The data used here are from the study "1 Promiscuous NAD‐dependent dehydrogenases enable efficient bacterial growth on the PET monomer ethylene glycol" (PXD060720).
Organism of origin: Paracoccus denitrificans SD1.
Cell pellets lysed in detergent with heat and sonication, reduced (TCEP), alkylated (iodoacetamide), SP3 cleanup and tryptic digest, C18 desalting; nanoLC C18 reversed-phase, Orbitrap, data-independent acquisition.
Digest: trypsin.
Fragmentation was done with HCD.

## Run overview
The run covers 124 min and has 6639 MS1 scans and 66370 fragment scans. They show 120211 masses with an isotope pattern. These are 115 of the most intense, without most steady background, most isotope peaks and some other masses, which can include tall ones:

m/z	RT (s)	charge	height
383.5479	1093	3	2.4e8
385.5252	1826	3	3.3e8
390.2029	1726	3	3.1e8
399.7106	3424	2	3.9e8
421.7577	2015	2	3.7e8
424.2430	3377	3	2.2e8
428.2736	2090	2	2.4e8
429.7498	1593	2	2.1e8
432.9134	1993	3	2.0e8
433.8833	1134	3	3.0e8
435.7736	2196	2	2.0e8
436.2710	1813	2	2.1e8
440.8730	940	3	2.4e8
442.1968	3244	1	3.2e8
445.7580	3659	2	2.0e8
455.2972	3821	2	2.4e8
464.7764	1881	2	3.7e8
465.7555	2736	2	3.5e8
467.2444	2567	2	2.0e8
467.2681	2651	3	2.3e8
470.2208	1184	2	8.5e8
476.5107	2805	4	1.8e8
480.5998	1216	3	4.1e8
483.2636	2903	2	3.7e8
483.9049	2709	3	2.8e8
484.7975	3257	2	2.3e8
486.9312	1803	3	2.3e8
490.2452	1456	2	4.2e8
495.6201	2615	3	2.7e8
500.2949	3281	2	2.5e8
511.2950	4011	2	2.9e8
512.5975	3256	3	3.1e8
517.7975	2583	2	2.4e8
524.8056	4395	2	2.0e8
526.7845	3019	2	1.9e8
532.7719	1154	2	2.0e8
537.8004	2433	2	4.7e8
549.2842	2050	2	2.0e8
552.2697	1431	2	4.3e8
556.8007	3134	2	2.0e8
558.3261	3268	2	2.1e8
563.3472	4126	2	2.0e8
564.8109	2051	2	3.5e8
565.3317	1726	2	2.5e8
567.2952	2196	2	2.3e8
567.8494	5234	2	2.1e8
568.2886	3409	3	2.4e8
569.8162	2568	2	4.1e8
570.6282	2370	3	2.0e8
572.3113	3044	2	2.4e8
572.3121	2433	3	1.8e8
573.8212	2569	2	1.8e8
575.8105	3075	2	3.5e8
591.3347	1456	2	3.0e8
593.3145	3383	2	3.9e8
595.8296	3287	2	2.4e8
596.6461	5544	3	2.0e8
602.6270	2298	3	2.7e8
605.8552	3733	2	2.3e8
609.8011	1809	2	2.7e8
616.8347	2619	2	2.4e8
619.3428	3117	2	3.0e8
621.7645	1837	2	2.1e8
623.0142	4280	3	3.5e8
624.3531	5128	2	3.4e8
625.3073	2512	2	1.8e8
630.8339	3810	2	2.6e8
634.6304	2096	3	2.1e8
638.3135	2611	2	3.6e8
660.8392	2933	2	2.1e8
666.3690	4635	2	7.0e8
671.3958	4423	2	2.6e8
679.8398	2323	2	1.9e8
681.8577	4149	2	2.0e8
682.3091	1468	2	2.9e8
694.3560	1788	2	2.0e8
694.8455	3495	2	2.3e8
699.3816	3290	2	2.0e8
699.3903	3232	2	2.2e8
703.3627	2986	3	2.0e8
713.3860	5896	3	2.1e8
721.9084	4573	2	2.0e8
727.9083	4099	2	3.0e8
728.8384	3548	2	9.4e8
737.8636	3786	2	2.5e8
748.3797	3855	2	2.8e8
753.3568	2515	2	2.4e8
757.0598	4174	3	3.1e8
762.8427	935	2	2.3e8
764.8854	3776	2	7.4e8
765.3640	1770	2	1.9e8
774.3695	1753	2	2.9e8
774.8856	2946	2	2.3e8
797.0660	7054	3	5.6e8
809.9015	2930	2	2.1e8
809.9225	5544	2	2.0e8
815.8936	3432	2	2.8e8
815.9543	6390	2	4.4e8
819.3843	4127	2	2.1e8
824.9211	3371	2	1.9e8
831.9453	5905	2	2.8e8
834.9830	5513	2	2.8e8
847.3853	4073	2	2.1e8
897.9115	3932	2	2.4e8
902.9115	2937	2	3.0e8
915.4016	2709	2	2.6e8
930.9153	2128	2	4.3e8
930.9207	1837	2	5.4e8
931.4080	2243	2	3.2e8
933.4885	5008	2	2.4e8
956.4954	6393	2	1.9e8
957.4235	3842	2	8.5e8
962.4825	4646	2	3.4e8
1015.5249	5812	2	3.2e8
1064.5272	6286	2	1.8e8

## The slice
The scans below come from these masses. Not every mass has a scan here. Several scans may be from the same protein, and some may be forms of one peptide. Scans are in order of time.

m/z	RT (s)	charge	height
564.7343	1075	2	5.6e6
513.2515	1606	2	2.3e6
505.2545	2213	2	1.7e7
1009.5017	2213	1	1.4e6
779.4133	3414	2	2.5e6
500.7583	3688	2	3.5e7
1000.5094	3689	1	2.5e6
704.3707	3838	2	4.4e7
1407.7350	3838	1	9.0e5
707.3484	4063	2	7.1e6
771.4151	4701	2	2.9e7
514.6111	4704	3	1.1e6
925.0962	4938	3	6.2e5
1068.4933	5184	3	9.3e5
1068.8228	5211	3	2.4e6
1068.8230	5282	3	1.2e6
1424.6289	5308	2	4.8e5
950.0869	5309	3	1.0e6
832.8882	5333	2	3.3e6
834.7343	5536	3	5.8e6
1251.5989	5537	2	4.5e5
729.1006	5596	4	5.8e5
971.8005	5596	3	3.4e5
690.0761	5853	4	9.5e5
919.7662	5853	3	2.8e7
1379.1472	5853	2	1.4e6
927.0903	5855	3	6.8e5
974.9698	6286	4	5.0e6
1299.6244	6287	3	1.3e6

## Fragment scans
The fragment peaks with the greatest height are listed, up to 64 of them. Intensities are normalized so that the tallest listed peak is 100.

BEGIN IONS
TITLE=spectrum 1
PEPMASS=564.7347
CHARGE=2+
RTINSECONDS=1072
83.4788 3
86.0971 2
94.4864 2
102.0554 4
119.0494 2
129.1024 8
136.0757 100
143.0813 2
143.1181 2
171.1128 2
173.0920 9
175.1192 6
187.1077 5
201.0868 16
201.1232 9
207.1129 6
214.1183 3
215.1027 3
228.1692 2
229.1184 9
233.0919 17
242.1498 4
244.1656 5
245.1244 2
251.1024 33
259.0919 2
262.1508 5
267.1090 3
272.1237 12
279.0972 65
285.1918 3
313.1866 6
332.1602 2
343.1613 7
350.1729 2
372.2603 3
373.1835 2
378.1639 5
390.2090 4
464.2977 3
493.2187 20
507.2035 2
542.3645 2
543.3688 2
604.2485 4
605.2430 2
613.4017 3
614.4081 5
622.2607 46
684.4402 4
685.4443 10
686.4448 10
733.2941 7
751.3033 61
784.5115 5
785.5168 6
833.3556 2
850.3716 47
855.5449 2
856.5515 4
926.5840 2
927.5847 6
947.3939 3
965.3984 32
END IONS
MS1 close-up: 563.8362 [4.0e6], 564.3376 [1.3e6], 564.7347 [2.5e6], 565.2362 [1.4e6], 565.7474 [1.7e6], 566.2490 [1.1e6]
Ranking:
#1 YDVEECQSR | very likely
Peak labels: Y immonium 136.0757, b2 279.0972, y6 751.3033, y7 850.3716, y5 622.2607, a2 251.1024, y8 965.3984, y4 493.2187, int VE 229.1184, int VE-CO 201.1232, y6-H2O 733.2941, y1 175.1192, b3 378.1639, int DV-CO 187.1077, y2 262.1508, y3 390.2090, y5-H2O 604.2485, E immonium 102.0554, y8-H2O 947.3939, int DV 215.1027, int EE 259.0919, a3 350.1729, y2-NH3 245.1244, y3-NH3 373.1835, b4 507.2035
Another precursor seems to contribute: AEAAVAAAVKPK (2+), giving b2 201.0868, y2 244.1656, b3 272.1237, b4 343.1613, y3 372.2603, y5 542.3645, y6 613.4017, y7 684.4402

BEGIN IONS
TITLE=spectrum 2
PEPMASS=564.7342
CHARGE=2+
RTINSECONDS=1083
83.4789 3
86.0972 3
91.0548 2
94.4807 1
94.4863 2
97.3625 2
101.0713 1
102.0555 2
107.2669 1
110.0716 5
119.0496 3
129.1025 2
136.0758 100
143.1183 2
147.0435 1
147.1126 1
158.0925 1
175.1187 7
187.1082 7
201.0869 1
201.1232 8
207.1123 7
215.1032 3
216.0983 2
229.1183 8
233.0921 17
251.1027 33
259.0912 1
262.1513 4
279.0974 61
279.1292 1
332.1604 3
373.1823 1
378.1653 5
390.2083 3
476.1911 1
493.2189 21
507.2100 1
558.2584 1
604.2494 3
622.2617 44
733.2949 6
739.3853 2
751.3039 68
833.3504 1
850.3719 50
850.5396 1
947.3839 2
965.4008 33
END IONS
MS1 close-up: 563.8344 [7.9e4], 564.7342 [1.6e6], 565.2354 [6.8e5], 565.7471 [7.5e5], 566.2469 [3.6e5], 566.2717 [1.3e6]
Same precursor as scan 1 and at about the same time. Shared peaks include that scan's y1, y2, y3, y4, y5, y6, y7 and y8.
Ranking:
#1 YDVEECQSR | very likely
Peak labels: Y immonium 136.0758, y6 751.3039, b2 279.0974, y7 850.3719, y5 622.2617, y8 965.4008, a2 251.1027, y4 493.2189, int VE-CO 201.1232, int VE 229.1183, y1 175.1187, int DV-CO 187.1082, y6-H2O 733.2949, b3 378.1653, y2 262.1513, y3 390.2083, int DV 215.1032, y5-H2O 604.2494, E immonium 102.0555, y8-H2O 947.3839, int QS 216.0983, y4-NH3 476.1911, Q immonium 101.0713, int EE 259.0912, b4 507.2100, y7-NH3 833.3504, y1-NH3 158.0925, y3-NH3 373.1823

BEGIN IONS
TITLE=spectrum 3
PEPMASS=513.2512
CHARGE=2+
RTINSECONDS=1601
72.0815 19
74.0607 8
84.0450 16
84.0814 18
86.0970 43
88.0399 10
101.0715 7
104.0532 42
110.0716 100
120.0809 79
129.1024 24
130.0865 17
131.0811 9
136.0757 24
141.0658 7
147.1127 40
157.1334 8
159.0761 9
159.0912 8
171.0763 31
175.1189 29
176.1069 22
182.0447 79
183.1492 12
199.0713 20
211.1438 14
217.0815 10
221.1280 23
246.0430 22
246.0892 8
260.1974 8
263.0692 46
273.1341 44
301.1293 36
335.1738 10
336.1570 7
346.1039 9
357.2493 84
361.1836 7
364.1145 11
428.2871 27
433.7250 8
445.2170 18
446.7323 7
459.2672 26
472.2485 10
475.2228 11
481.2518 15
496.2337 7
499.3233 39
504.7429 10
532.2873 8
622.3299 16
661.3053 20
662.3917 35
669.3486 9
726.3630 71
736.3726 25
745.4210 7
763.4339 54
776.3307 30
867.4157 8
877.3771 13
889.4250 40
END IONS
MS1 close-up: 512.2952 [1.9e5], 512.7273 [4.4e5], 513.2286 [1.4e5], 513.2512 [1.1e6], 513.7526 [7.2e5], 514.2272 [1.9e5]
Ranking:
#1 DM(ox)TYAAPLK | near certain
Peak labels: y3 357.2493, y7 763.4339, b2 263.0692, L/I immonium 86.0970, M immonium 104.0532, y1 147.1127, y5 499.3233, y6 662.3917, y4 428.2871, Y immonium 136.0757, y1-H2O 129.1024, b2-CH4SO 199.0713, K-NH3 immonium 84.0814, y1-NH3 130.0865, p-CH4SO 2+ 481.2518, b3 364.1145, a1 88.0399, p-NH3 2+ 504.7429, b3-H2O 346.1039, y2 260.1974, T immonium 74.0607, y8-H2O 2+ 446.7323, int TYA 336.1570, y7-H2O 745.4210
Another precursor seems to contribute: ASMNYGLNR (2+), giving b2 159.0761, y1 175.1189, y4 459.2672, y5 622.3299, y6 736.3726, y7 867.4157

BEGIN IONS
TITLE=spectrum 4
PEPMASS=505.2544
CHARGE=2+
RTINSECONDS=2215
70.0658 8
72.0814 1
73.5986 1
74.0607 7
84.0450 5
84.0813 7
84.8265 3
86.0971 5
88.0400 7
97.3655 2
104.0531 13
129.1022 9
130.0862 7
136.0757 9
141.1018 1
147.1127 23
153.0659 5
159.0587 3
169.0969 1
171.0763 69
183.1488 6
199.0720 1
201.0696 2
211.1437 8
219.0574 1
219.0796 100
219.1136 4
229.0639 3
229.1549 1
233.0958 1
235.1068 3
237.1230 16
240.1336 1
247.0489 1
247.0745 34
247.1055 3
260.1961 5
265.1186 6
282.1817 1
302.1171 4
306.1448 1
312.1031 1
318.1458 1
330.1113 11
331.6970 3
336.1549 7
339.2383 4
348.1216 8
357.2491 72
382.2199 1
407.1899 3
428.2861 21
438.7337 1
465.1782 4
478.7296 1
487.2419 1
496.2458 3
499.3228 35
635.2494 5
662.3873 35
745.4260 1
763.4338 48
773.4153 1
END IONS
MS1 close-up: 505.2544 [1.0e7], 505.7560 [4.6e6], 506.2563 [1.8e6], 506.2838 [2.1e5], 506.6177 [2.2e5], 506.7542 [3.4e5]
Relative to scan 3, this peptide measures about 15.99 Da lighter. Recurring here: scan 3's y1, y2, y3, y4, y5, y6 and y7. Moved by the same mass: that scan's b2 to 247.0745, b3 to 348.1216.
Ranking:
#1 DMTYAAPLK | near certain
Peak labels: a2 219.0796, y3 357.2491, y7 763.4338, y5 499.3228, y6 662.3873, b2 247.0745, y1 147.1127, y4 428.2861, int TY-CO 237.1230, M immonium 104.0531, b3-H2O 330.1113, Y immonium 136.0757, y1-H2O 129.1022, int PL 211.1437, P immonium 70.0658, b3 348.1216, y1-NH3 130.0862, K-NH3 immonium 84.0813, a1 88.0400, int TYA 336.1549, T immonium 74.0607, int TY 265.1186, int PL-CO 183.1488, b6-H2O 635.2494, L/I immonium 86.0971, y2 260.1961, y3-H2O 339.2383, y6 2+ 331.6970, int TYAA 407.1899, int YA 235.1068, int TY-H2O 247.1055, b2-H2O 229.0639, p-H2O 2+ 496.2458, int APL 282.1817, int AAP 240.1336, y8-H2O 2+ 438.7337, int AP-CO 141.1018, int AP 169.0969, int YAA 306.1448, y7-H2O 745.4260, int TYA-H2O 318.1458, int MT 233.0958, y7 2+ 382.2199

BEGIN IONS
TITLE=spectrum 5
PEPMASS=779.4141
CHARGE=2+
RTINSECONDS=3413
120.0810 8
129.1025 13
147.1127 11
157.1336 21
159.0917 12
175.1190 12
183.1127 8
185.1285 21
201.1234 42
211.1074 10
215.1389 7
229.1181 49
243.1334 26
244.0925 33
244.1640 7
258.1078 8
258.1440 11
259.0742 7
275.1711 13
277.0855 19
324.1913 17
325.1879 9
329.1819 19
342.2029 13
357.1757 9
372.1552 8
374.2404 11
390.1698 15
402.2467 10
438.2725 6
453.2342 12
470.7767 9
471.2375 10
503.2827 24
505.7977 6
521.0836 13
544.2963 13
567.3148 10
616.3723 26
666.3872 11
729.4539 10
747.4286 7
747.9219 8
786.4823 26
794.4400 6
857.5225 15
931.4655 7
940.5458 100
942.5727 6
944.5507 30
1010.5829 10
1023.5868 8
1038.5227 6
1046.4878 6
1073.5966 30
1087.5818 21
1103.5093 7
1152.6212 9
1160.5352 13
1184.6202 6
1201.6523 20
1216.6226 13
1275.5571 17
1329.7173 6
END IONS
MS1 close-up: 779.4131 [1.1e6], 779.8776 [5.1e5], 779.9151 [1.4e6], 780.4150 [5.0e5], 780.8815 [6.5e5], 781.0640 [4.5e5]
Ranking:
#1 EVLEM(ox)PNLIEVQK | near certain
Peak labels: y8 940.5458, b2 229.1181, a2 201.1234, int LE 243.1334, y5 616.3723, y4 503.2827, y9 1087.5818, int EM(ox) 277.0855, b3-H2O 324.1913, int LEM(ox) 390.1698, y10 1216.6226, b3 342.2029, y1-H2O 129.1025, y2 275.1711, y9 2+ 544.2963, b4-H2O 453.2342, y2-NH3 258.1440, int PNLIEV 666.3872, y1 147.1127, y3 374.2404, y6 729.4539, b2-H2O 211.1074, int PNLIE 567.3148, y8 2+ 470.7767, int PNL 325.1879, y10-CH4SO 1152.6212, y9-CH4SO 1023.5868, int EM(ox)-H2O 259.0742, int LE-CO 215.1389, int PNLI 438.2725, y11 1329.7173, b9-NH3 1038.5227
Another precursor seems to contribute: AGDIQESAGITILNR (2+), giving y1 175.1190, b3 244.0925, b4 357.1757, y3 402.2467, y7 786.4823, y8 857.5225, y9 944.5507, y10 1073.5966, y11 1201.6523

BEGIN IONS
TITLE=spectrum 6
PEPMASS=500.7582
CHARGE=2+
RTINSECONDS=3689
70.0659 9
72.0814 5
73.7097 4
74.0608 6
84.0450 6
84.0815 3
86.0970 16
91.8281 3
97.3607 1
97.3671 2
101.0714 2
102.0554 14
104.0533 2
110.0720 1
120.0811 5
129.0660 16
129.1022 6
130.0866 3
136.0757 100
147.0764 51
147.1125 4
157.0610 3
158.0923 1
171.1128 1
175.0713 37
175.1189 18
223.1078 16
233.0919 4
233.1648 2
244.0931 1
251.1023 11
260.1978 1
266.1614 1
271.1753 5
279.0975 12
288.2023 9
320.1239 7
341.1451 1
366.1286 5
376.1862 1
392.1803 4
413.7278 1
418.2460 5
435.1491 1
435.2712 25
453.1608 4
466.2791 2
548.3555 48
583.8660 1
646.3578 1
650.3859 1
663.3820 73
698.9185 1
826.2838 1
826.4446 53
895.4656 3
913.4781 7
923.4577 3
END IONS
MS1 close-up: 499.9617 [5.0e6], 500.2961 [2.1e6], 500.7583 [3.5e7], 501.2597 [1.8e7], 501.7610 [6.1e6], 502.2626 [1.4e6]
Ranking:
#1 SSYDLFLR | near certain
Peak labels: Y immonium 136.0757, y5 663.3820, y6 826.4446, a2 147.0764, y4 548.3555, b2 175.0713, y3 435.2712, y1 175.1189, int SY-CO 223.1078, L/I immonium 86.0970, int YD 279.0975, int SY 251.1023, y2 288.2023, y7 913.4781, b3-H2O 320.1239, F immonium 120.0811, y2-NH3 271.1753, int SYD 366.1286, y3-NH3 418.2460, int YDL 392.1803, b4 453.1608, int SY-H2O 233.0919, b2-H2O 157.0610, y7-H2O 895.4656, y6 2+ 413.7278, y5-NH3 646.3578, y1-NH3 158.0923, int DLF 376.1862, b4-H2O 435.1491

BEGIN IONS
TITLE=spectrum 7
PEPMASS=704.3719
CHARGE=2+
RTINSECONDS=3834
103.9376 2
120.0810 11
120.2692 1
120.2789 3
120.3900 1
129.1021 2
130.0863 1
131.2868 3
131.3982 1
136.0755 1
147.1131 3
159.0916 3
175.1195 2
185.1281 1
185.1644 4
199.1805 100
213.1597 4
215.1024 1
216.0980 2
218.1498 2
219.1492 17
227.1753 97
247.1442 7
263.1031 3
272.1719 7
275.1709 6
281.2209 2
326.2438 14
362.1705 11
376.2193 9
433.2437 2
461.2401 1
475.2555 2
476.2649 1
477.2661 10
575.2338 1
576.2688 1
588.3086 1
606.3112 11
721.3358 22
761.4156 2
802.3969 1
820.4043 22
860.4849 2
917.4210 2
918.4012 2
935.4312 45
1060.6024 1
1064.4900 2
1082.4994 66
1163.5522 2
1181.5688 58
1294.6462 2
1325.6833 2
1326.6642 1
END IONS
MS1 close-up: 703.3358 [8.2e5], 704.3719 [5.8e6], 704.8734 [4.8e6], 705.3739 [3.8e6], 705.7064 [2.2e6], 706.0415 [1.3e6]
Ranking:
#1 LIVFDVDETTGAK | near certain
Peak labels: a2 199.1805, b2 227.1753, y10 1082.4994, y11 1181.5688, y9 935.4312, y8 820.4043, y7 721.3358, int VF-CO 219.1492, b3 326.2438, F immonium 120.0810, int VFD 362.1705, y6 606.3112, y5 477.2661, y4 376.2193, int VF 247.1442, y3 275.1709, int IV 213.1597, int IV-CO 185.1644, int FD 263.1031, y1 147.1131, y12 1294.6462, y11-H2O 1163.5522, y10-H2O 1064.4900, y9-NH3 918.4012, int IVFD 475.2555, y1-H2O 129.1021, y9-H2O 917.4210, y2 218.1498, int VFDV 461.2401, int DV 215.1024, y8-H2O 802.3969, y1-NH3 130.0863

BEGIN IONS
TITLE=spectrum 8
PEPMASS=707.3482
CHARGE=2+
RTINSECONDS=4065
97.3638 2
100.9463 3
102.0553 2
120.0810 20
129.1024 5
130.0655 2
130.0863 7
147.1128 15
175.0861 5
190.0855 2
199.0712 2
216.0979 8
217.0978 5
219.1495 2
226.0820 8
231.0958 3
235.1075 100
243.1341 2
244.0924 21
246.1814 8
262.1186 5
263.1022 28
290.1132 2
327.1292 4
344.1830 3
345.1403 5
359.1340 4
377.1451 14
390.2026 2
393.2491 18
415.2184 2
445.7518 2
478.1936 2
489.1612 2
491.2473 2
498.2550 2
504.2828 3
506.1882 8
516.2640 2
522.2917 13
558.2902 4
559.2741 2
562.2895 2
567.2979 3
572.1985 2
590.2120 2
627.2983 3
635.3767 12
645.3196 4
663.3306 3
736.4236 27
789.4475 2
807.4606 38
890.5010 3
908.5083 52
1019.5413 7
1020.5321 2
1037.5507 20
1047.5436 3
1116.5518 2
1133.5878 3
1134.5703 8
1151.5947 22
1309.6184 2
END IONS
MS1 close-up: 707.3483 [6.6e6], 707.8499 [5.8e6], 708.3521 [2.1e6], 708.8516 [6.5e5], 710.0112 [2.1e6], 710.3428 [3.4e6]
Ranking:
#1 DFNETATLEFVK | near certain
Peak labels: a2 235.1075, y8 908.5083, y7 807.4606, b2 263.1022, y6 736.4236, y10 1151.5947, int NE 244.0924, y9 1037.5507, F immonium 120.0810, y3 393.2491, y1 147.1128, b3 377.1451, y4 522.2917, y5 635.3767, y2 246.1814, y10-NH3 1134.5703, int NE-CO 216.0979, int NE-H2O 226.0820, b4 506.1882, y9-H2O 1019.5413, y1-NH3 130.0863, int FN 262.1186, int NET 345.1403, y1-H2O 129.1024, int NET-H2O 327.1292, b3-H2O 359.1340, y10-H2O 1133.5878, y10-H2O 2+ 567.2979, y8-H2O 890.5010, int TLE 344.1830, y4-H2O 504.2828, int ET 231.0958, y7-H2O 789.4475, y8-H2O 2+ 445.7518, b4-NH3 489.1612, y9-NH3 1020.5321, int ATLE 415.2184, b5-NH3 590.2120, int LE 243.1341, E immonium 102.0553, int LEF 390.2026, a4 478.1936, int TLEF 491.2473

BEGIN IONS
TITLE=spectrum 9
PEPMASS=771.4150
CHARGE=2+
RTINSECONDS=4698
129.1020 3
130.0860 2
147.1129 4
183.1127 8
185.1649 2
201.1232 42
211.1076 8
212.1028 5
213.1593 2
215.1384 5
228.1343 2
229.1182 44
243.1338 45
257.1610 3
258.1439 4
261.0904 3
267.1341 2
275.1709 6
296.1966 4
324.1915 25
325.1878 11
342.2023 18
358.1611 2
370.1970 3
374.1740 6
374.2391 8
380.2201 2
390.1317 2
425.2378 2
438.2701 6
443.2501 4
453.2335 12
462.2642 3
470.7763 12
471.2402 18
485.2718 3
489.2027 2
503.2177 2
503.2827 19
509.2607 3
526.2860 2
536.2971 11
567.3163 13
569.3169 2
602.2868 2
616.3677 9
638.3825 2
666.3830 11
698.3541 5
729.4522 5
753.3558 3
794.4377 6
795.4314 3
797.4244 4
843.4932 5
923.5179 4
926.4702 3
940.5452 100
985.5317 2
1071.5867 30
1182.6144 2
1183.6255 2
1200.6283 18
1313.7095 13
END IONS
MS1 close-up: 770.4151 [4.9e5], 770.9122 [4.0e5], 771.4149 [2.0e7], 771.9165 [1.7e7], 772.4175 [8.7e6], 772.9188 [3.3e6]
Against scan 5, the neutral mass is about 16.00 Da lighter. The peaks in common include scan 5's y1, y2, y3, y4, y5, y6, y8 and y8 2+. Moved by the same mass, divided by the ion's charge: that scan's y9 to 1071.5867, y9 2+ to 536.2971, y10 to 1200.6283, y11 to 1313.7095.
Ranking:
#1 EVLEMPNLIEVQK | near certain
Peak labels: y8 940.5452, int LE 243.1338, b2 229.1182, a2 201.1232, y9 1071.5867, b3-H2O 324.1915, y4 503.2827, b3 342.2023, y10 1200.6283, b4 471.2402, int PNLIE 567.3163, y11 1313.7095, y8 2+ 470.7763, b4-H2O 453.2335, int PNLIEV 666.3830, int PNL 325.1878, y9 2+ 536.2971, y5 616.3677, b2-H2O 211.1076, y3 374.2391, int PNLI 438.2701, int LEM 374.1740, y2 275.1709, y7 843.4932, int LE-CO 215.1384, int PN 212.1028, y6 729.4522, a4 443.2501, y2-NH3 258.1439, y1 147.1129, y8-NH3 923.5179, y2-H2O 257.1610, int EM 261.0904, b8 926.4702, y4-H2O 485.2718, y1-H2O 129.1020, y8-NH3 2+ 462.2642, y10-H2O isotope 1183.6255, int NL 228.1343, y10-H2O 1182.6144, int VL-CO 185.1649, b5 602.2868, y1-NH3 130.0860, int VL 213.1593

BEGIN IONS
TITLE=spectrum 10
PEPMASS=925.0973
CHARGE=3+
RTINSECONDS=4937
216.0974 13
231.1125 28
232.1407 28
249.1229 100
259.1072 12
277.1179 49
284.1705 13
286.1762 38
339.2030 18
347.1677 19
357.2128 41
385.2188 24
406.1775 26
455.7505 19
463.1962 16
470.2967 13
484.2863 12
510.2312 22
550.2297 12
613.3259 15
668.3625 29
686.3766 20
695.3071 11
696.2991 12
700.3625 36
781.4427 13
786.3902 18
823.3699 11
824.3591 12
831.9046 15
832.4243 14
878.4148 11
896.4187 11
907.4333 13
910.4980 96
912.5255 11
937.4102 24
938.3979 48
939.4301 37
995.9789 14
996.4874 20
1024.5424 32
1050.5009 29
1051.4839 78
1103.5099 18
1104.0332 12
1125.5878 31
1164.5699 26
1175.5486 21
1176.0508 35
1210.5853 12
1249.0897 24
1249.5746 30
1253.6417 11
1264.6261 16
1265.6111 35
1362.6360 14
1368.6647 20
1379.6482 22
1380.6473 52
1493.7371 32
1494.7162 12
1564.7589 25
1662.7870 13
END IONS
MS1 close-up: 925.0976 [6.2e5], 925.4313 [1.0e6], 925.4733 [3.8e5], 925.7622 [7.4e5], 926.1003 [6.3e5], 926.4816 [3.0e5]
Ranking:
#1 EFFGSSQLSQFM(ox)DQTNPLSEVTHK | near certain
Peak labels: a2 249.1229, y8 910.4980, y18-NH3 2+ 1051.4839, b2 277.1179, y16 2+ 939.4301, y6 700.3625, y21 2+ isotope 1176.0508, y9 1024.5424, y10 1125.5878, b3-H2O 406.1775, y3 385.2188, y22 2+ 1249.0897, y21 2+ 1175.5486, y17 2+ isotope 996.4874, y12 1368.6647, y8 2+ 455.7505, y19 2+ 1103.5099, b4-H2O 463.1962, y5 613.3259, y14 2+ 831.9046, y17 2+ 995.9789, int SQ 216.0974, y2 284.1705, y16-CH4SO 2+ 907.4333, y14 1662.7870, b5-H2O 550.2297, b2-H2O 259.1072, y4 484.2863, b8 896.4187, b8-H2O 878.4148, y11 1253.6417, y14-NH3 2+ 823.3699

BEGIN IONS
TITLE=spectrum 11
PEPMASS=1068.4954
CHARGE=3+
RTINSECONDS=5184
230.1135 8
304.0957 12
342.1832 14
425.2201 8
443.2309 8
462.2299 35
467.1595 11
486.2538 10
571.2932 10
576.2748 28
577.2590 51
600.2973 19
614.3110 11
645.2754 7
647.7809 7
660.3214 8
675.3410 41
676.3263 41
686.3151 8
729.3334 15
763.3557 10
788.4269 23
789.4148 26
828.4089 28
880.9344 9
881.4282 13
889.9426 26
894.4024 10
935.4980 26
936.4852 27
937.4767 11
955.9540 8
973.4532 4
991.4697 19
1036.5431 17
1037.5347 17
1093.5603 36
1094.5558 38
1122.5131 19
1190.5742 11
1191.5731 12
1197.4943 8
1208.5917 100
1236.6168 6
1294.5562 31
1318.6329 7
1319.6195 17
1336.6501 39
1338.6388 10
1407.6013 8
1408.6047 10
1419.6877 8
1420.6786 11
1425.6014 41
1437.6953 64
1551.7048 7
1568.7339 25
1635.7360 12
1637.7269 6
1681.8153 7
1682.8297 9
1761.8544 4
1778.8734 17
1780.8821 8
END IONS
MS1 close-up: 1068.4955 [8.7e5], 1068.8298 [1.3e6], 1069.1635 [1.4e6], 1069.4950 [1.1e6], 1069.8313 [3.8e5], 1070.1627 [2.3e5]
Ranking:
#1 DIKEQDVYMGDMPLMTQN(deam)GTFIVNGTER | likely
#2 DIKEQDVYMGDMPLMTQNGTFIVN(deam)GTER | long shot
Peak labels (best match): y11 1208.5917, y13 1437.6953, y6 675.3410, b12 1425.6014, y12 1336.6501, y10 isotope 1094.5558, y10 1093.5603, y4 462.2299, b11 1294.5562, b7 828.4089, y5 576.2748, y8 935.4980, y16 2+ 889.9426, y14 1568.7339, y7 788.4269, b9 1122.5131, b8 991.4697, y9 1036.5431, y12-NH3 1319.6195, y16 1778.8734, b6 729.3334, int MPL 342.1832, y16-NH3 2+ 881.4282, b14 1635.7360, y11-NH3 1191.5731, int MGD 304.0957, int YMGD 467.1595, b5 614.3110, y11-H2O 1190.5742, y13-NH3 1420.6786, b12-H2O isotope 1408.6047, int PLMTQ 571.2932, b4 486.2538, y16-H2O 2+ 880.9344, y15 isotope 1682.8297, y12-NH3 2+ 660.3214, b12-H2O 1407.6013, int TQ 230.1135, int PLMT 443.2309, int PLMTQN(deam) 686.3151, y13-H2O 1419.6877, b11 2+ 647.7809, y12-H2O 1318.6329, y15 1681.8153, y14-NH3 1551.7048, y16-NH3 1761.8544, b8-H2O 973.4532

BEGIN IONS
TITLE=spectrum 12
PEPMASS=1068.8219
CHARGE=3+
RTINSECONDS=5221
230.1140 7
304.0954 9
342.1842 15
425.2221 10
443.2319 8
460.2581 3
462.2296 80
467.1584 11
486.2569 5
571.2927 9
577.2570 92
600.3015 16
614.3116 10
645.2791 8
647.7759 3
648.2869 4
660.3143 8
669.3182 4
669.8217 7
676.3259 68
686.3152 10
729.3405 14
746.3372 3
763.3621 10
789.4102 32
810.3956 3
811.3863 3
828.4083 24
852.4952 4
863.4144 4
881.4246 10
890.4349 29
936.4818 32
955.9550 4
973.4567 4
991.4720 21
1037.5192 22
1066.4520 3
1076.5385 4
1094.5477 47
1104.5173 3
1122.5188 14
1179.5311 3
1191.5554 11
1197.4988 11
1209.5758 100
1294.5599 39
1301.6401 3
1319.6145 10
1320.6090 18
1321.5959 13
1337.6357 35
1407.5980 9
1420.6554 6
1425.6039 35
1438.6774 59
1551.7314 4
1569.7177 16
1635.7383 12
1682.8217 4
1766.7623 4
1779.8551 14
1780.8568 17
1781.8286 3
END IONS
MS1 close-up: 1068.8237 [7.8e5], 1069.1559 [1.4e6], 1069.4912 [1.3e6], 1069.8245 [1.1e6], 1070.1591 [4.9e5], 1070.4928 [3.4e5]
Ranking:
#1 DIKEQDVFM(ox)GDMPLM(ox)TQNGTFVVNGTER | very likely
Peak labels: y4 462.2296, b11 1294.5599, b12 1425.6039, y16 2+ 890.4349, b7 828.4083, y16 isotope 1780.8568, y14 1569.7177, int MPL 342.1842, b6 729.3405, b9 1122.5188, y16 1779.8551, b14 1635.7383, int FM(ox)GD 467.1584, b5 614.3116, y16-H2O 2+ 881.4246, int GDM 304.0954, b12-H2O 1407.5980, b4 486.2569, y17 2+ 955.9550, y15 1682.8217, y14-H2O 1551.7314, b10 1179.5311, b7-NH3 811.3863, b11 2+ 647.7759, b7-H2O 810.3956, int FVVN 460.2581

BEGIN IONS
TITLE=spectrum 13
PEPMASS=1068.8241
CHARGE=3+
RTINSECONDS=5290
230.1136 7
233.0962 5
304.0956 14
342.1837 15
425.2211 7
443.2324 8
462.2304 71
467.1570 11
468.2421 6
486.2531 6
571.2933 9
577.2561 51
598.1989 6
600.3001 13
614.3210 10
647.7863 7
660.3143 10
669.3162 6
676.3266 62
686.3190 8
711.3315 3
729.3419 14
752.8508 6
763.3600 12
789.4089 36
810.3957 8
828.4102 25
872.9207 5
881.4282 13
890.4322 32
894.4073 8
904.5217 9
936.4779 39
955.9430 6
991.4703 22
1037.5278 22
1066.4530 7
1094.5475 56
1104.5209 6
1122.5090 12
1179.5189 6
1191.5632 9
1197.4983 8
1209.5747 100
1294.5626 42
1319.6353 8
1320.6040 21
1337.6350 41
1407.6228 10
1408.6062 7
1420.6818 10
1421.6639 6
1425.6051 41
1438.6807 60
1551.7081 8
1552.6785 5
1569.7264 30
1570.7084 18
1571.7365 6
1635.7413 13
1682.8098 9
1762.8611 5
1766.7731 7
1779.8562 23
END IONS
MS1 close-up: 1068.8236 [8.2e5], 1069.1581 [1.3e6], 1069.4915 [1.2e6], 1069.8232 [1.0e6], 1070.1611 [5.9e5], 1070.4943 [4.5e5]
Same precursor as scan 12. Shared peaks include that scan's b12, b14, y4, y14, y15, y16, y16 2+ and y17 2+.
Ranking:
#1 DIKEQDVFM(ox)GDMPLM(ox)TQNGTFVVNGTER | very likely
Peak labels: y4 462.2304, b11 1294.5626, b12 1425.6051, y16 2+ 890.4322, y14 1569.7264, b7 828.4102, y16 1779.8562, int MPL 342.1837, int GDM 304.0956, b6 729.3419, b14 1635.7413, y16-H2O 2+ 881.4282, b9 1122.5090, int FM(ox)GD 467.1570, b5 614.3210, y15 1682.8098, b7-H2O 810.3957, y14-H2O 1551.7081, b11 2+ 647.7863, y17 2+ 955.9430, b14-CH4SO 1571.7365, b4 486.2531, b10 1179.5189, b9-H2O 1104.5209, b4-H2O 468.2421, y16-NH3 1762.8611, y14-NH3 1552.6785, b6-H2O 711.3315

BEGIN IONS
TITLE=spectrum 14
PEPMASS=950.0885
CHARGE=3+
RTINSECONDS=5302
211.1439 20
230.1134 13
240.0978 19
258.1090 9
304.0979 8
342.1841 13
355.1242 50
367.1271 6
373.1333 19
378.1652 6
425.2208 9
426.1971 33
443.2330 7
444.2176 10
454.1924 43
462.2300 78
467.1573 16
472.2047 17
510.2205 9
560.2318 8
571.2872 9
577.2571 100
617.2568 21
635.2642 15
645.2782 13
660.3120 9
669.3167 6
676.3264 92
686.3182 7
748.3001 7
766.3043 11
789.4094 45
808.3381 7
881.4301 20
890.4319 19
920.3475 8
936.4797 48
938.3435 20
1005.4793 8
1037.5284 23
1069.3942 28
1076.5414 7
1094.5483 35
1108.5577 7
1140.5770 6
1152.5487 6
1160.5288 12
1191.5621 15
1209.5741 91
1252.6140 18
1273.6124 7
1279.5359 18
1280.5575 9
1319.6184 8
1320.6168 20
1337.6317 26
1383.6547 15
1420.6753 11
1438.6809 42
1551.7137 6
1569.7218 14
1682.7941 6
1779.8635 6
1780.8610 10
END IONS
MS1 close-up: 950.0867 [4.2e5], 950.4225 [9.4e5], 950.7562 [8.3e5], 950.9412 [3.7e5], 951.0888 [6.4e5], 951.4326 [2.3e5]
Relative to scan 12, this peptide measures about 356.20 Da lighter. Recurring here: scan 12's y4, y14, y15, y16 and y16 2+. Moved by the same mass: scan 12's b5 to 258.1090 (b2 here), b6 to 373.1333 (b3 here), b7 to 472.2047 (b4 here), b9 to 766.3043 (b6 here), b11 to 938.3435 (b8 here).
Ranking:
#1 EQDVFM(ox)GDMPLM(ox)TQNGTFVVNGTER | very likely
Peak labels: y4 462.2300, b3-H2O 355.1242, b4-H2O 454.1924, b9 1069.3942, b8 938.3435, y16-H2O 2+ 881.4301, b3 373.1333, y16 2+ 890.4319, b2-H2O 240.0978, b11 1279.5359, b4 472.2047, int FM(ox)GD 467.1573, y14 1569.7218, a2 230.1134, int MPL 342.1841, b6 766.3043, y4-H2O 444.2176, y16 isotope 1780.8610, b2 258.1090, b8-H2O 920.3475, b6-H2O 748.3001, y14-H2O 1551.7137, y15 1682.7941, y16 1779.8635

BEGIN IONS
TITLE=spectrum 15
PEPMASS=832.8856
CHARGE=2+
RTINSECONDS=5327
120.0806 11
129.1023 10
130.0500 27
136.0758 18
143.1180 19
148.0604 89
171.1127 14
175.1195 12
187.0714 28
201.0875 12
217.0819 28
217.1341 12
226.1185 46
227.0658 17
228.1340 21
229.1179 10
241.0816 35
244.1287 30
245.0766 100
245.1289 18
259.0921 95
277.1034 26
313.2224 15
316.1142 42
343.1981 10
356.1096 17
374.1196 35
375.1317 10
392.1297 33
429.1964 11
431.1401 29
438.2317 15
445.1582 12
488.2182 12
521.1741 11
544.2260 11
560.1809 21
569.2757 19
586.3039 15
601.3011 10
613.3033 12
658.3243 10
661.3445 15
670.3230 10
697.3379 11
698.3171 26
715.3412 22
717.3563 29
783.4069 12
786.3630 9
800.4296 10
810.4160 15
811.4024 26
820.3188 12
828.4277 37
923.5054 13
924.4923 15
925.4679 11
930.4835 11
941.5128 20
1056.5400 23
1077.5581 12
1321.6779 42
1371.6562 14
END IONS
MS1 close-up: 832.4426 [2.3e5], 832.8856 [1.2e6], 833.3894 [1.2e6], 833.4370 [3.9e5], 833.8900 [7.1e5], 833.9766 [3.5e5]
Ranking:
#1 GLGLNMELLDAEEEE as its M+3 isotope | near certain
Peak labels: y2-H2O 259.0921, y1 148.0604, int DAE 316.1142, b8 828.4277, y1-H2O 130.0500, b7-NH3 698.3171, y2 277.1034, b8-NH3 811.4024, b10 1056.5400, b7 715.3412, b3 228.1340, b9 941.5128, b6-NH3 569.2757, a2 143.1180, b9-NH3 924.4923, b5-NH3 438.2317, b6 586.3039, b8-H2O 810.4160, b2 171.1127, b9-H2O 923.5054, int DAEE 445.1582, int LNME 488.2182, b7-H2O 697.3379, int LDAE 429.1964, int NME 375.1317, a8 800.4296

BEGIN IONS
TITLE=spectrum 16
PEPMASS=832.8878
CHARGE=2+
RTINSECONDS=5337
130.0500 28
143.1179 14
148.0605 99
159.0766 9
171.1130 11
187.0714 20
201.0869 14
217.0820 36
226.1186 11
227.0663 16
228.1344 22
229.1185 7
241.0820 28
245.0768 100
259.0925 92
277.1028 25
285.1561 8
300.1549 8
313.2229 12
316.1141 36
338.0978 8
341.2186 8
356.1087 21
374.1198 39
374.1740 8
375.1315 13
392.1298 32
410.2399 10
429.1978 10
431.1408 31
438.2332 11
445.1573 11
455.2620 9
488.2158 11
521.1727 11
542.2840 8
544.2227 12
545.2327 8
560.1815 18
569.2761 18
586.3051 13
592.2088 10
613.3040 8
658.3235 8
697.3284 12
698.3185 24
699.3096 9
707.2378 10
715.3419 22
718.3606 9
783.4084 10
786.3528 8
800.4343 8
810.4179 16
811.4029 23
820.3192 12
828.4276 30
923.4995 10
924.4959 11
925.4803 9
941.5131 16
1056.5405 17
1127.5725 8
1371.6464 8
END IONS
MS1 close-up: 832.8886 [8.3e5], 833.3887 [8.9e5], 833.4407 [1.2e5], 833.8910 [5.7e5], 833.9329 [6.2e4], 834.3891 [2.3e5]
Ranking:
#1 GLGLNMELLDAEEEE as its M+3 isotope | near certain
Peak labels: y1 148.0605, y2-H2O 259.0925, int DAE 316.1141, b8 828.4276, y1-H2O 130.0500, y2 277.1028, b7-NH3 698.3185, b8-NH3 811.4029, b3 228.1344, b7 715.3419, int DA 187.0714, b6-NH3 569.2761, b10 1056.5405, b9 941.5131, b8-H2O 810.4179, a2 143.1179, int AE 201.0869, b6 586.3051, int NME 375.1315, a4 313.2229, b7-H2O 697.3284, int DAEE 445.1573, int LNME 488.2158, b9-H2O isotope 924.4959, b2 171.1130, b5-NH3 438.2332, int LDAE 429.1978, b9-H2O 923.4995, int DA-CO 159.0766, b5 455.2620, b11 1127.5725, int GLN 285.1561, int MEL 374.1740, a8 800.4343, int LDA 300.1549, b4 341.2186, int LD 229.1185

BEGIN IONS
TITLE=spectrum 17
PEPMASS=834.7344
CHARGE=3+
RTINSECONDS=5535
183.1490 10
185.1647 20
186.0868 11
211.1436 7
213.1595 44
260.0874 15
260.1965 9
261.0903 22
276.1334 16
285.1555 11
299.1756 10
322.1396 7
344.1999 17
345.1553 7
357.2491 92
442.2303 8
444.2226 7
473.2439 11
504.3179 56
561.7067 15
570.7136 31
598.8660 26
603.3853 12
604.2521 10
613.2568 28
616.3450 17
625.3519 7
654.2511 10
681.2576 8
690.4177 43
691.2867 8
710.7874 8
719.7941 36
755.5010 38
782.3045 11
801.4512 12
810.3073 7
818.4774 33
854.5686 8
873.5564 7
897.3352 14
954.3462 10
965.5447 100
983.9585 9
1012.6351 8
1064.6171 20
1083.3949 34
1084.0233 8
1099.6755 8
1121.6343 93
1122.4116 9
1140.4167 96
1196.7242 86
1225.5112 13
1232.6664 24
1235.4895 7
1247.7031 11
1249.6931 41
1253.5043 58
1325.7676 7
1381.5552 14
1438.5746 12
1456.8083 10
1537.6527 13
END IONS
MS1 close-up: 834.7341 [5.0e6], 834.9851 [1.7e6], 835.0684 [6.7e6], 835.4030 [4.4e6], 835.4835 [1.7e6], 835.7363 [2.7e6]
Ranking:
#1 SGDAEGHQDGEGIQGVFQSVFPIK | near certain
Peak labels: y8 965.5447, b12 1140.4167, y10 1121.6343, y3 357.2491, b13 1253.5043, y4 504.3179, y6 690.4177, y11 1249.6931, b15 2+ 719.7941, b11 1083.3949, y7 818.4774, b12 2+ 570.7136, y11-NH3 1232.6664, y9 1064.6171, y11-H2O 2+ 616.3450, int FQ 276.1334, b3 260.0874, b12-H2O 2+ 561.7067, b9 897.3352, b14 1381.5552, b16 1537.6527, a13 1225.5112, b15 1438.5746, y7-NH3 801.4512, y5 603.3853, int QG 186.0868, int QGV 285.1555, b8 782.3045, b10 954.3462, int PI-CO 183.1490, b7 654.2511, b12-H2O 1122.4116, y2 260.1965, b15-H2O 2+ 710.7874, b14 2+ 691.2867, int PI 211.1436, b13-H2O 1235.4895, y11 2+ 625.3519
Another precursor seems to contribute: IVMEPSSAVPLATILK (2+), giving b2 213.1595, b3 344.1999, b4 473.2439, y7 755.5010, y8 854.5686, y10 1012.6351, y11 1099.6755, y12 1196.7242, y13 1325.7676, y14 1456.8083

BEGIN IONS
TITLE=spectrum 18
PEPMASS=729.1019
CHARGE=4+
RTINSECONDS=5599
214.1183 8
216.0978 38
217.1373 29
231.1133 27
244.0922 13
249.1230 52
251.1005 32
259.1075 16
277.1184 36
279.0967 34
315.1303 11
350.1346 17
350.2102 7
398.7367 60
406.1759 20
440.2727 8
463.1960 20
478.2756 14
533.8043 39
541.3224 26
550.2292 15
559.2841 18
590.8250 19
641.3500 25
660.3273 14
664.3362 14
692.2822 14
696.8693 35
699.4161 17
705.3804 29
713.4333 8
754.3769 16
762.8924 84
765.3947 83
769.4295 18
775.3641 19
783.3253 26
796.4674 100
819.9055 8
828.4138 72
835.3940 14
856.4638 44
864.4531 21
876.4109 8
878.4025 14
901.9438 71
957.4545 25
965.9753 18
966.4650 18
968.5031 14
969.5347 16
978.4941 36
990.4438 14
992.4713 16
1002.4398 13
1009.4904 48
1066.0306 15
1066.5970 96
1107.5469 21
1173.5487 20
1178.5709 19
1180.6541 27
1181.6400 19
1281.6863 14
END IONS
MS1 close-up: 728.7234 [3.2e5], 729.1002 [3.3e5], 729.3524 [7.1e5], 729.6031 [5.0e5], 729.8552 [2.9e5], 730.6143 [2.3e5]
Compared with scan 10, this peptide measures about 140.11 Da heavier. Recurring here: that scan's b2. Moved by the same mass, divided by the ion's charge: scan 10's y14 2+ to 901.9438 (y15 2+ here), y16 2+ to 1009.4904 (y17 2+ here), y17 2+ to 1066.0306 (y18 2+ here).
Ranking:
#1 EFFGSSQLSQFMDQTNPLSEVTHKR | near certain
Peak labels: y9 1066.5970, y13 2+ 762.8924, y14 2+ 828.4138, y15 2+ 901.9438, a2 249.1230, y17 2+ 1009.4904, y7 856.4638, y9 2+ 533.8043, int SQ 216.0978, b2 277.1184, y12-NH3 2+ 696.8693, y12 2+ 705.3804, y10 1180.6541, b7 783.3253, y4 541.3224, y16-NH3 2+ 957.4545, y11 2+ 641.3500, b3-H2O 406.1759, b4-H2O 463.1960, y10 2+ 590.8250, y6 769.4295, y16 2+ 965.9753, b2-H2O 259.1075, y8 969.5347, y13-NH3 2+ 754.3769, b5-H2O 550.2292, y18 2+ 1066.0306, y11 1281.6863, b8-H2O 878.4025, int DQ 244.0922, y3 440.2727, y14-NH3 2+ 819.9055
Another precursor seems to contribute: IGDVLMEPLLLNTDTPSAER (3+), giving y5 559.2841, y6 660.3273, y8 876.4109, y9 990.4438

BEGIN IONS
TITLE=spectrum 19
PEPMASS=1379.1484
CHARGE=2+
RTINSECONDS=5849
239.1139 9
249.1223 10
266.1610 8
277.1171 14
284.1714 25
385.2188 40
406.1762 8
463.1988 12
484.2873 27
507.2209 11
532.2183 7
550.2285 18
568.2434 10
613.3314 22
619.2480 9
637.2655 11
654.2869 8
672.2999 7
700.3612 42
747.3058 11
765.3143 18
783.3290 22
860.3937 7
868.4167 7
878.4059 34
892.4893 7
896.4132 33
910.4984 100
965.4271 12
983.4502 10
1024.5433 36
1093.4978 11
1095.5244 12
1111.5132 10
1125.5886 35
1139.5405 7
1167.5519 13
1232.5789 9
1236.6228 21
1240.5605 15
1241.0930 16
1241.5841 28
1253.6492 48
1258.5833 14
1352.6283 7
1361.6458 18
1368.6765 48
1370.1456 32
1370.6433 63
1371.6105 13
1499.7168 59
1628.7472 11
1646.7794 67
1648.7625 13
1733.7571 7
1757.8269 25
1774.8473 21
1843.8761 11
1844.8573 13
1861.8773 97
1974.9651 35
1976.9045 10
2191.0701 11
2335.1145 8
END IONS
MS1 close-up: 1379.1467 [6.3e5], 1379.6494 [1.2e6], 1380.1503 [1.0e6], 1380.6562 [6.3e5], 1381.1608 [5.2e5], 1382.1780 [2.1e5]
Relative to scan 10, the neutral mass is about 15.99 Da lighter. Shared peaks include that scan's y4, y5, y6, y8, y9, y10, y11 and y12. Moved by the same mass, divided by the ion's charge: that scan's y14 to 1646.7794, y19 2+ to 1095.5244, y21 2+ to 1167.5519, y22 2+ to 1241.0930.
Ranking:
#1 EFFGSSQLSQFMDQTNPLSEVTHK | near certain
Peak labels: y8 910.4984, y16 1861.8773, y14 1646.7794, p-NH3 2+ 1370.6433, y13 1499.7168, y12 1368.6765, y11 1253.6492, y6 700.3612, y3 385.2188, y9 1024.5433, y17 1974.9651, y10 1125.5886, b8-H2O 878.4059, b8 896.4132, p-H2O 2+ 1370.1456, y22 2+ isotope 1241.5841, y4 484.2873, y2 284.1714, y15-NH3 1757.8269, y5 613.3314, b7 783.3290, y15 1774.8473, y11-NH3 1236.6228, b7-H2O 765.3143, b5-H2O 550.2285, y22 2+ 1241.0930, b11-H2O 1240.5605, b11 1258.5833, b2 277.1171, y16-NH3 1844.8573, y21 2+ 1167.5519, b12-H2O 1371.6105, y19 2+ 1095.5244, b9-H2O 965.4271, b4-H2O 463.1988, b6-H2O 637.2655, b10-H2O 1093.4978, y16-H2O 1843.8761, b10 1111.5132, b9 983.4502, b5 568.2434, a2 249.1223, int TH 239.1139, y22-NH3 2+ 1232.5789, b3-H2O 406.1762, y2-H2O 266.1610, a8 868.4167, y8-H2O 892.4893, b15 1733.7571

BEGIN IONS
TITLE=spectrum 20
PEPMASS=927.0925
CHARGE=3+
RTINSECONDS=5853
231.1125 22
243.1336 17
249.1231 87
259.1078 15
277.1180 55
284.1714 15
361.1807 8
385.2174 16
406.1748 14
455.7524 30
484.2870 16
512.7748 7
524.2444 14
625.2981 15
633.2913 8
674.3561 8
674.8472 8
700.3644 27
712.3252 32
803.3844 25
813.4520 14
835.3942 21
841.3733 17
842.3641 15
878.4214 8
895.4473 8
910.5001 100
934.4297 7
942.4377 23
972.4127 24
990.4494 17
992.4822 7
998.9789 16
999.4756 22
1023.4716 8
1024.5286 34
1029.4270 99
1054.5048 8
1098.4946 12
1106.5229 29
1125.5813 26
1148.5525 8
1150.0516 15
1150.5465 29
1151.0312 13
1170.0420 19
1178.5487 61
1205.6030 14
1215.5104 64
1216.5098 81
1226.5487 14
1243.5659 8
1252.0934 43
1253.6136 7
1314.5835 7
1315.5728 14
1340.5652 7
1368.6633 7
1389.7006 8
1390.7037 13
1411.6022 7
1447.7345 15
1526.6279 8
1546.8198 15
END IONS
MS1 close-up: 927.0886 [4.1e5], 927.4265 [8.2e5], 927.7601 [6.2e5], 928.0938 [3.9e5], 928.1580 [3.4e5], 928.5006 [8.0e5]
Ranking: not identified

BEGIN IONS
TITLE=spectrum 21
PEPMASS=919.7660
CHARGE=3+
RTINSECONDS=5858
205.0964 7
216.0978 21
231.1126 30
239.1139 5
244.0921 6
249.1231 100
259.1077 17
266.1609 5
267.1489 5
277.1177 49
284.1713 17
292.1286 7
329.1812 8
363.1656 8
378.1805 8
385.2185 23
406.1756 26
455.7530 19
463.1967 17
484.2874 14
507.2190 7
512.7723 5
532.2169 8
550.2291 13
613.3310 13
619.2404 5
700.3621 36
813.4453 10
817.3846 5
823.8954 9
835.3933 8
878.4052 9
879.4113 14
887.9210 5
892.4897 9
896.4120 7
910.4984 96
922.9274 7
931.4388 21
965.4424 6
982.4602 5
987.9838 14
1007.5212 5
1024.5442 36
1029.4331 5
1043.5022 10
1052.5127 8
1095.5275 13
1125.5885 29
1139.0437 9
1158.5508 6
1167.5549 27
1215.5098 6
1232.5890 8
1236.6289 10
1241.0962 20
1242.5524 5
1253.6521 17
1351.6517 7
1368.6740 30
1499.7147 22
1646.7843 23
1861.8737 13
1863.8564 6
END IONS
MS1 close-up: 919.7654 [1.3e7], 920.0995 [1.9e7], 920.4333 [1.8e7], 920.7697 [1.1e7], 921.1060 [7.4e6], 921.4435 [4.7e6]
The same neutral mass as scan 19, at another charge and at about the same time. Recurring here: scan 19's y11, y12, y13, y14, y16, y19 2+, y21 2+ and y22 2+.
Ranking:
#1 EFFGSSQLSQFMDQTNPLSEVTHK | near certain
Peak labels: a2 249.1231, y8 910.4984, b2 277.1177, y9 1024.5442, y6 700.3621, y12 1368.6740, y10 1125.5885, y21 2+ 1167.5549, b3-H2O 406.1756, y3 385.2185, y14 1646.7843, y13 1499.7147, y16 2+ 931.4388, int SQ 216.0978, y22 2+ 1241.0962, y8 2+ 455.7530, b2-H2O 259.1077, y2 284.1713, y11 1253.6521, b4-H2O 463.1967, y4 484.2874, y17 2+ 987.9838, y15-NH3 2+ 879.4113, y16 1861.8737, y19 2+ 1095.5275, b5-H2O 550.2291, y5 613.3310, y18-NH3 2+ 1043.5022, y7 813.4453, y11-NH3 1236.6289, y14 2+ 823.8954, y20 2+ 1139.0437, b8-H2O 878.4052, y8-H2O 892.4897, int SQF 363.1656, int SQL 329.1812, b8 896.4120, int FG 205.0964, int FGS 292.1286, y12-NH3 1351.6517, y16-NH3 2+ 922.9274, y21-H2O 2+ 1158.5508, int DQ 244.0921, b9-H2O 965.4424, y9 2+ 512.7723, int TH 239.1139, y9-NH3 1007.5212, y15 2+ 887.9210, y2-H2O 266.1609

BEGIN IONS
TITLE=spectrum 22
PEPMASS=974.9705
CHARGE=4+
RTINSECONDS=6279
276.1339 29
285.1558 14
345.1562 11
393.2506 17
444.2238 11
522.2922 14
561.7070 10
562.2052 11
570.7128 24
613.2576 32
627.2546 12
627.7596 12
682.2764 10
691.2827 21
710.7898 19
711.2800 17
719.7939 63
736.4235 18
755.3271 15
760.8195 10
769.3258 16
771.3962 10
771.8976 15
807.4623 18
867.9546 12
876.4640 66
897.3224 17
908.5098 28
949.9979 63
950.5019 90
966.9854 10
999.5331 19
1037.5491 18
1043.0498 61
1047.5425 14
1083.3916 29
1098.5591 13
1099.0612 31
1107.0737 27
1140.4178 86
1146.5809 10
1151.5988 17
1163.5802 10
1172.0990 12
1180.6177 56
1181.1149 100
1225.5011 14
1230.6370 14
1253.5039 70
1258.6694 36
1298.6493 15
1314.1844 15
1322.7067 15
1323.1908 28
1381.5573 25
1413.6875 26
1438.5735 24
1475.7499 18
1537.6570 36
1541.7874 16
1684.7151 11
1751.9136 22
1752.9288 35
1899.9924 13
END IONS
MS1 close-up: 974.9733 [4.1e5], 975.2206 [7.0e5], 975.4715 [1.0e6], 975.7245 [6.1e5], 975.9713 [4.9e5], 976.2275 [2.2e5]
Against scan 17, this peptide measures about 1394.67 Da heavier. The peaks in common include scan 17's b12, b12 2+, b13, b14, b14 2+, b15, b15 2+ and b16. Moved by the same mass: that scan's y3 to 1751.9136 (y15 here).
Ranking:
#1 SGDAEGHQDGEGIQGVFQSVFPIKDFNETATLEFVK | near certain
Peak labels: y20 2+ isotope 1181.1149, y16 2+ isotope 950.5019, b12 1140.4178, b13 1253.5039, y15 2+ 876.4640, b15 2+ 719.7939, y16 2+ 949.9979, y18 2+ 1043.0498, y20 2+ 1180.6177, b16 1537.6570, y22 2+ 1258.6694, y15 isotope 1752.9288, y19-NH3 2+ isotope 1099.0612, int FQ 276.1339, b11 1083.3916, y8 908.5098, y19 2+ 1107.0737, y12 1413.6875, b14 1381.5573, b15 1438.5735, b12 2+ 570.7128, y15 1751.9136, b14 2+ 691.2827, y17 2+ 999.5331, b15-H2O 2+ 710.7898, y6 736.4235, y9 1037.5491, y7 807.4623, b15-NH3 2+ 711.2800, y3 393.2506, b9 897.3224, y10 1151.5988, b16 2+ 769.3258, y13 1541.7874, y13 2+ isotope 771.8976, y23-NH3 2+ 1314.1844, y11 1298.6493, a13 1225.5011, y4 522.2922, int QGV 285.1558, y19-NH3 2+ 1098.5591, y15-NH3 2+ 867.9546, y20-NH3 2+ 1172.0990, b13 2+ 627.2546, b13 2+ isotope 627.7596, b12-NH3 2+ 562.2052, b17 1684.7151, b12-H2O 2+ 561.7070, b16-NH3 2+ 760.8195, y31 3+ 1146.5809, y13 2+ 771.3962, b14-H2O 2+ 682.2764

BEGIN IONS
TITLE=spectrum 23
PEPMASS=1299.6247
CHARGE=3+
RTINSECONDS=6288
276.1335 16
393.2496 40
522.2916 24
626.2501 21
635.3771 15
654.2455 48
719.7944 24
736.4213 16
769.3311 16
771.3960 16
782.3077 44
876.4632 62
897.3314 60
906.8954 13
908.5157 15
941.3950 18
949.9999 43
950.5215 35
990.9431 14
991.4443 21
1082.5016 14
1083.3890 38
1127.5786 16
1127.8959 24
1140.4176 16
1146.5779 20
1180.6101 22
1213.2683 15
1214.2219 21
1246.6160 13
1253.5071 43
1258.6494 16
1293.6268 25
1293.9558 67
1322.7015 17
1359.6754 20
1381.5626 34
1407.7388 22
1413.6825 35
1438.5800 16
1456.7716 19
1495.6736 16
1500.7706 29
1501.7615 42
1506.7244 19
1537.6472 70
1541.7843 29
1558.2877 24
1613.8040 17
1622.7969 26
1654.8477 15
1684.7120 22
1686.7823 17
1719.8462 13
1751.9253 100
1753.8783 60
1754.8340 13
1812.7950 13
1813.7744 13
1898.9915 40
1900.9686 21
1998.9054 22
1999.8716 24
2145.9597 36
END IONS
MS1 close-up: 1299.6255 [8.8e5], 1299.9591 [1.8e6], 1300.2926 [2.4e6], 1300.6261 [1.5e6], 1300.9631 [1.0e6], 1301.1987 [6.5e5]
Same neutral mass as scan 22, in a different charge state and at about the same time. Shared peaks include that scan's y12, y13, y13 2+, y15, y15 2+, y16 2+, y20 2+ and y22 2+.
Ranking:
#1 SGDAEGHQDGEGIQGVFQSVFPIKDFNETATLEFVK | near certain
Peak labels: y15 1751.9253, b16 1537.6472, p-NH3 3+ 1293.9558, y15 2+ 876.4632, b9 897.3314, b7 654.2455, b8 782.3077, y16 2+ 949.9999, b13 1253.5071, y3 393.2496, y16 1898.9915, b11 1083.3890, b21 2145.9597, y12 1413.6825, b14 1381.5626, y13 1541.7843, y27 2+ 1500.7706, p-H2O 3+ 1293.6268, y4 522.2916, b15 2+ 719.7944, y28 2+ 1558.2877, b17 1684.7120, y25 2+ 1407.7388, y20 2+ 1180.6101, a7 626.2501, b20-H2O 2+ isotope 991.4443, b19-H2O 2+ 941.3950, y23 2+ 1322.7015, y29-NH3 2+ 1613.8040, y13 2+ 771.3960, b16 2+ 769.3311, y22 2+ 1258.6494, int FQ 276.1335, b12 1140.4176, y6 736.4213, b15 1438.5800, y5 635.3771, y8 908.5157, y33 3+ 1213.2683, y14 1654.8477, b20-H2O 2+ 990.9431, b18 2+ 906.8954, b18 1812.7950

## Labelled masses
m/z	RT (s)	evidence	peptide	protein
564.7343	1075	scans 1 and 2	YDVEECQSR	rpoB
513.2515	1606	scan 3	DM(ox)TYAAPLK	rpoB
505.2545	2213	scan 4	DMTYAAPLK	rpoB
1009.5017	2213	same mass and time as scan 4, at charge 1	DMTYAAPLK	rpoB
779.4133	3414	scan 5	EVLEM(ox)PNLIEVQK	rpoB
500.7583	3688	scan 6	SSYDLFLR	rpoB
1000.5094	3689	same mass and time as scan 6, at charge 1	SSYDLFLR	rpoB
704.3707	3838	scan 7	LIVFDVDETTGAK	rpoB
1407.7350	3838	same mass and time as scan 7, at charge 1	LIVFDVDETTGAK	rpoB
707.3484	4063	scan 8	DFNETATLEFVK	rpoB
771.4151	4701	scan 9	EVLEMPNLIEVQK	rpoB
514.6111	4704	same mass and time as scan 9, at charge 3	EVLEMPNLIEVQK	rpoB
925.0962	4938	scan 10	EFFGSSQLSQFM(ox)DQTNPLSEVTHK	a variant or close relative of rpoB
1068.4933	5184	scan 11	DIKEQDVYMGDMPLMTQN(deam)GTFIVNGTER (site uncertain)	rpoB
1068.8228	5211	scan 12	DIKEQDVFM(ox)GDMPLM(ox)TQNGTFVVNGTER	a variant or close relative of rpoB
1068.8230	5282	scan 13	DIKEQDVFM(ox)GDMPLM(ox)TQNGTFVVNGTER	a variant or close relative of rpoB
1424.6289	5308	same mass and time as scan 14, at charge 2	EQDVFM(ox)GDMPLM(ox)TQNGTFVVNGTER	a variant or close relative of rpoB
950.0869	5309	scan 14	EQDVFM(ox)GDMPLM(ox)TQNGTFVVNGTER	a variant or close relative of rpoB
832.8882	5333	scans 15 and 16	GLGLNMELLDAEEEE as its M+3 isotope	a variant or close relative of rpoB
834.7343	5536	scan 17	SGDAEGHQDGEGIQGVFQSVFPIK	rpoB
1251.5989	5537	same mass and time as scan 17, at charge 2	SGDAEGHQDGEGIQGVFQSVFPIK	rpoB
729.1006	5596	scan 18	EFFGSSQLSQFMDQTNPLSEVTHKR	a variant or close relative of rpoB
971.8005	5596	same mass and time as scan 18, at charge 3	EFFGSSQLSQFMDQTNPLSEVTHKR	a variant or close relative of rpoB
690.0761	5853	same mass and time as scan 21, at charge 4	EFFGSSQLSQFMDQTNPLSEVTHK	a variant or close relative of rpoB
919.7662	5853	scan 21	EFFGSSQLSQFMDQTNPLSEVTHK	a variant or close relative of rpoB
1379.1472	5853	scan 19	EFFGSSQLSQFMDQTNPLSEVTHK	a variant or close relative of rpoB
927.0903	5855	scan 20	unassigned	-
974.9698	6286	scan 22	SGDAEGHQDGEGIQGVFQSVFPIKDFNETATLEFVK	rpoB
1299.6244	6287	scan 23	SGDAEGHQDGEGIQGVFQSVFPIKDFNETATLEFVK	rpoB

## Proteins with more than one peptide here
- Scans 1, 2, 3, 4, 5, 6, 7, 8, 9, 10, 11, 12, 13, 14, 15, 16, 17, 18, 19, 21, 22 and 23: 14 peptides of DNA-directed RNA polymerase subunit beta (rpoB, A1B015) or of its close relatives.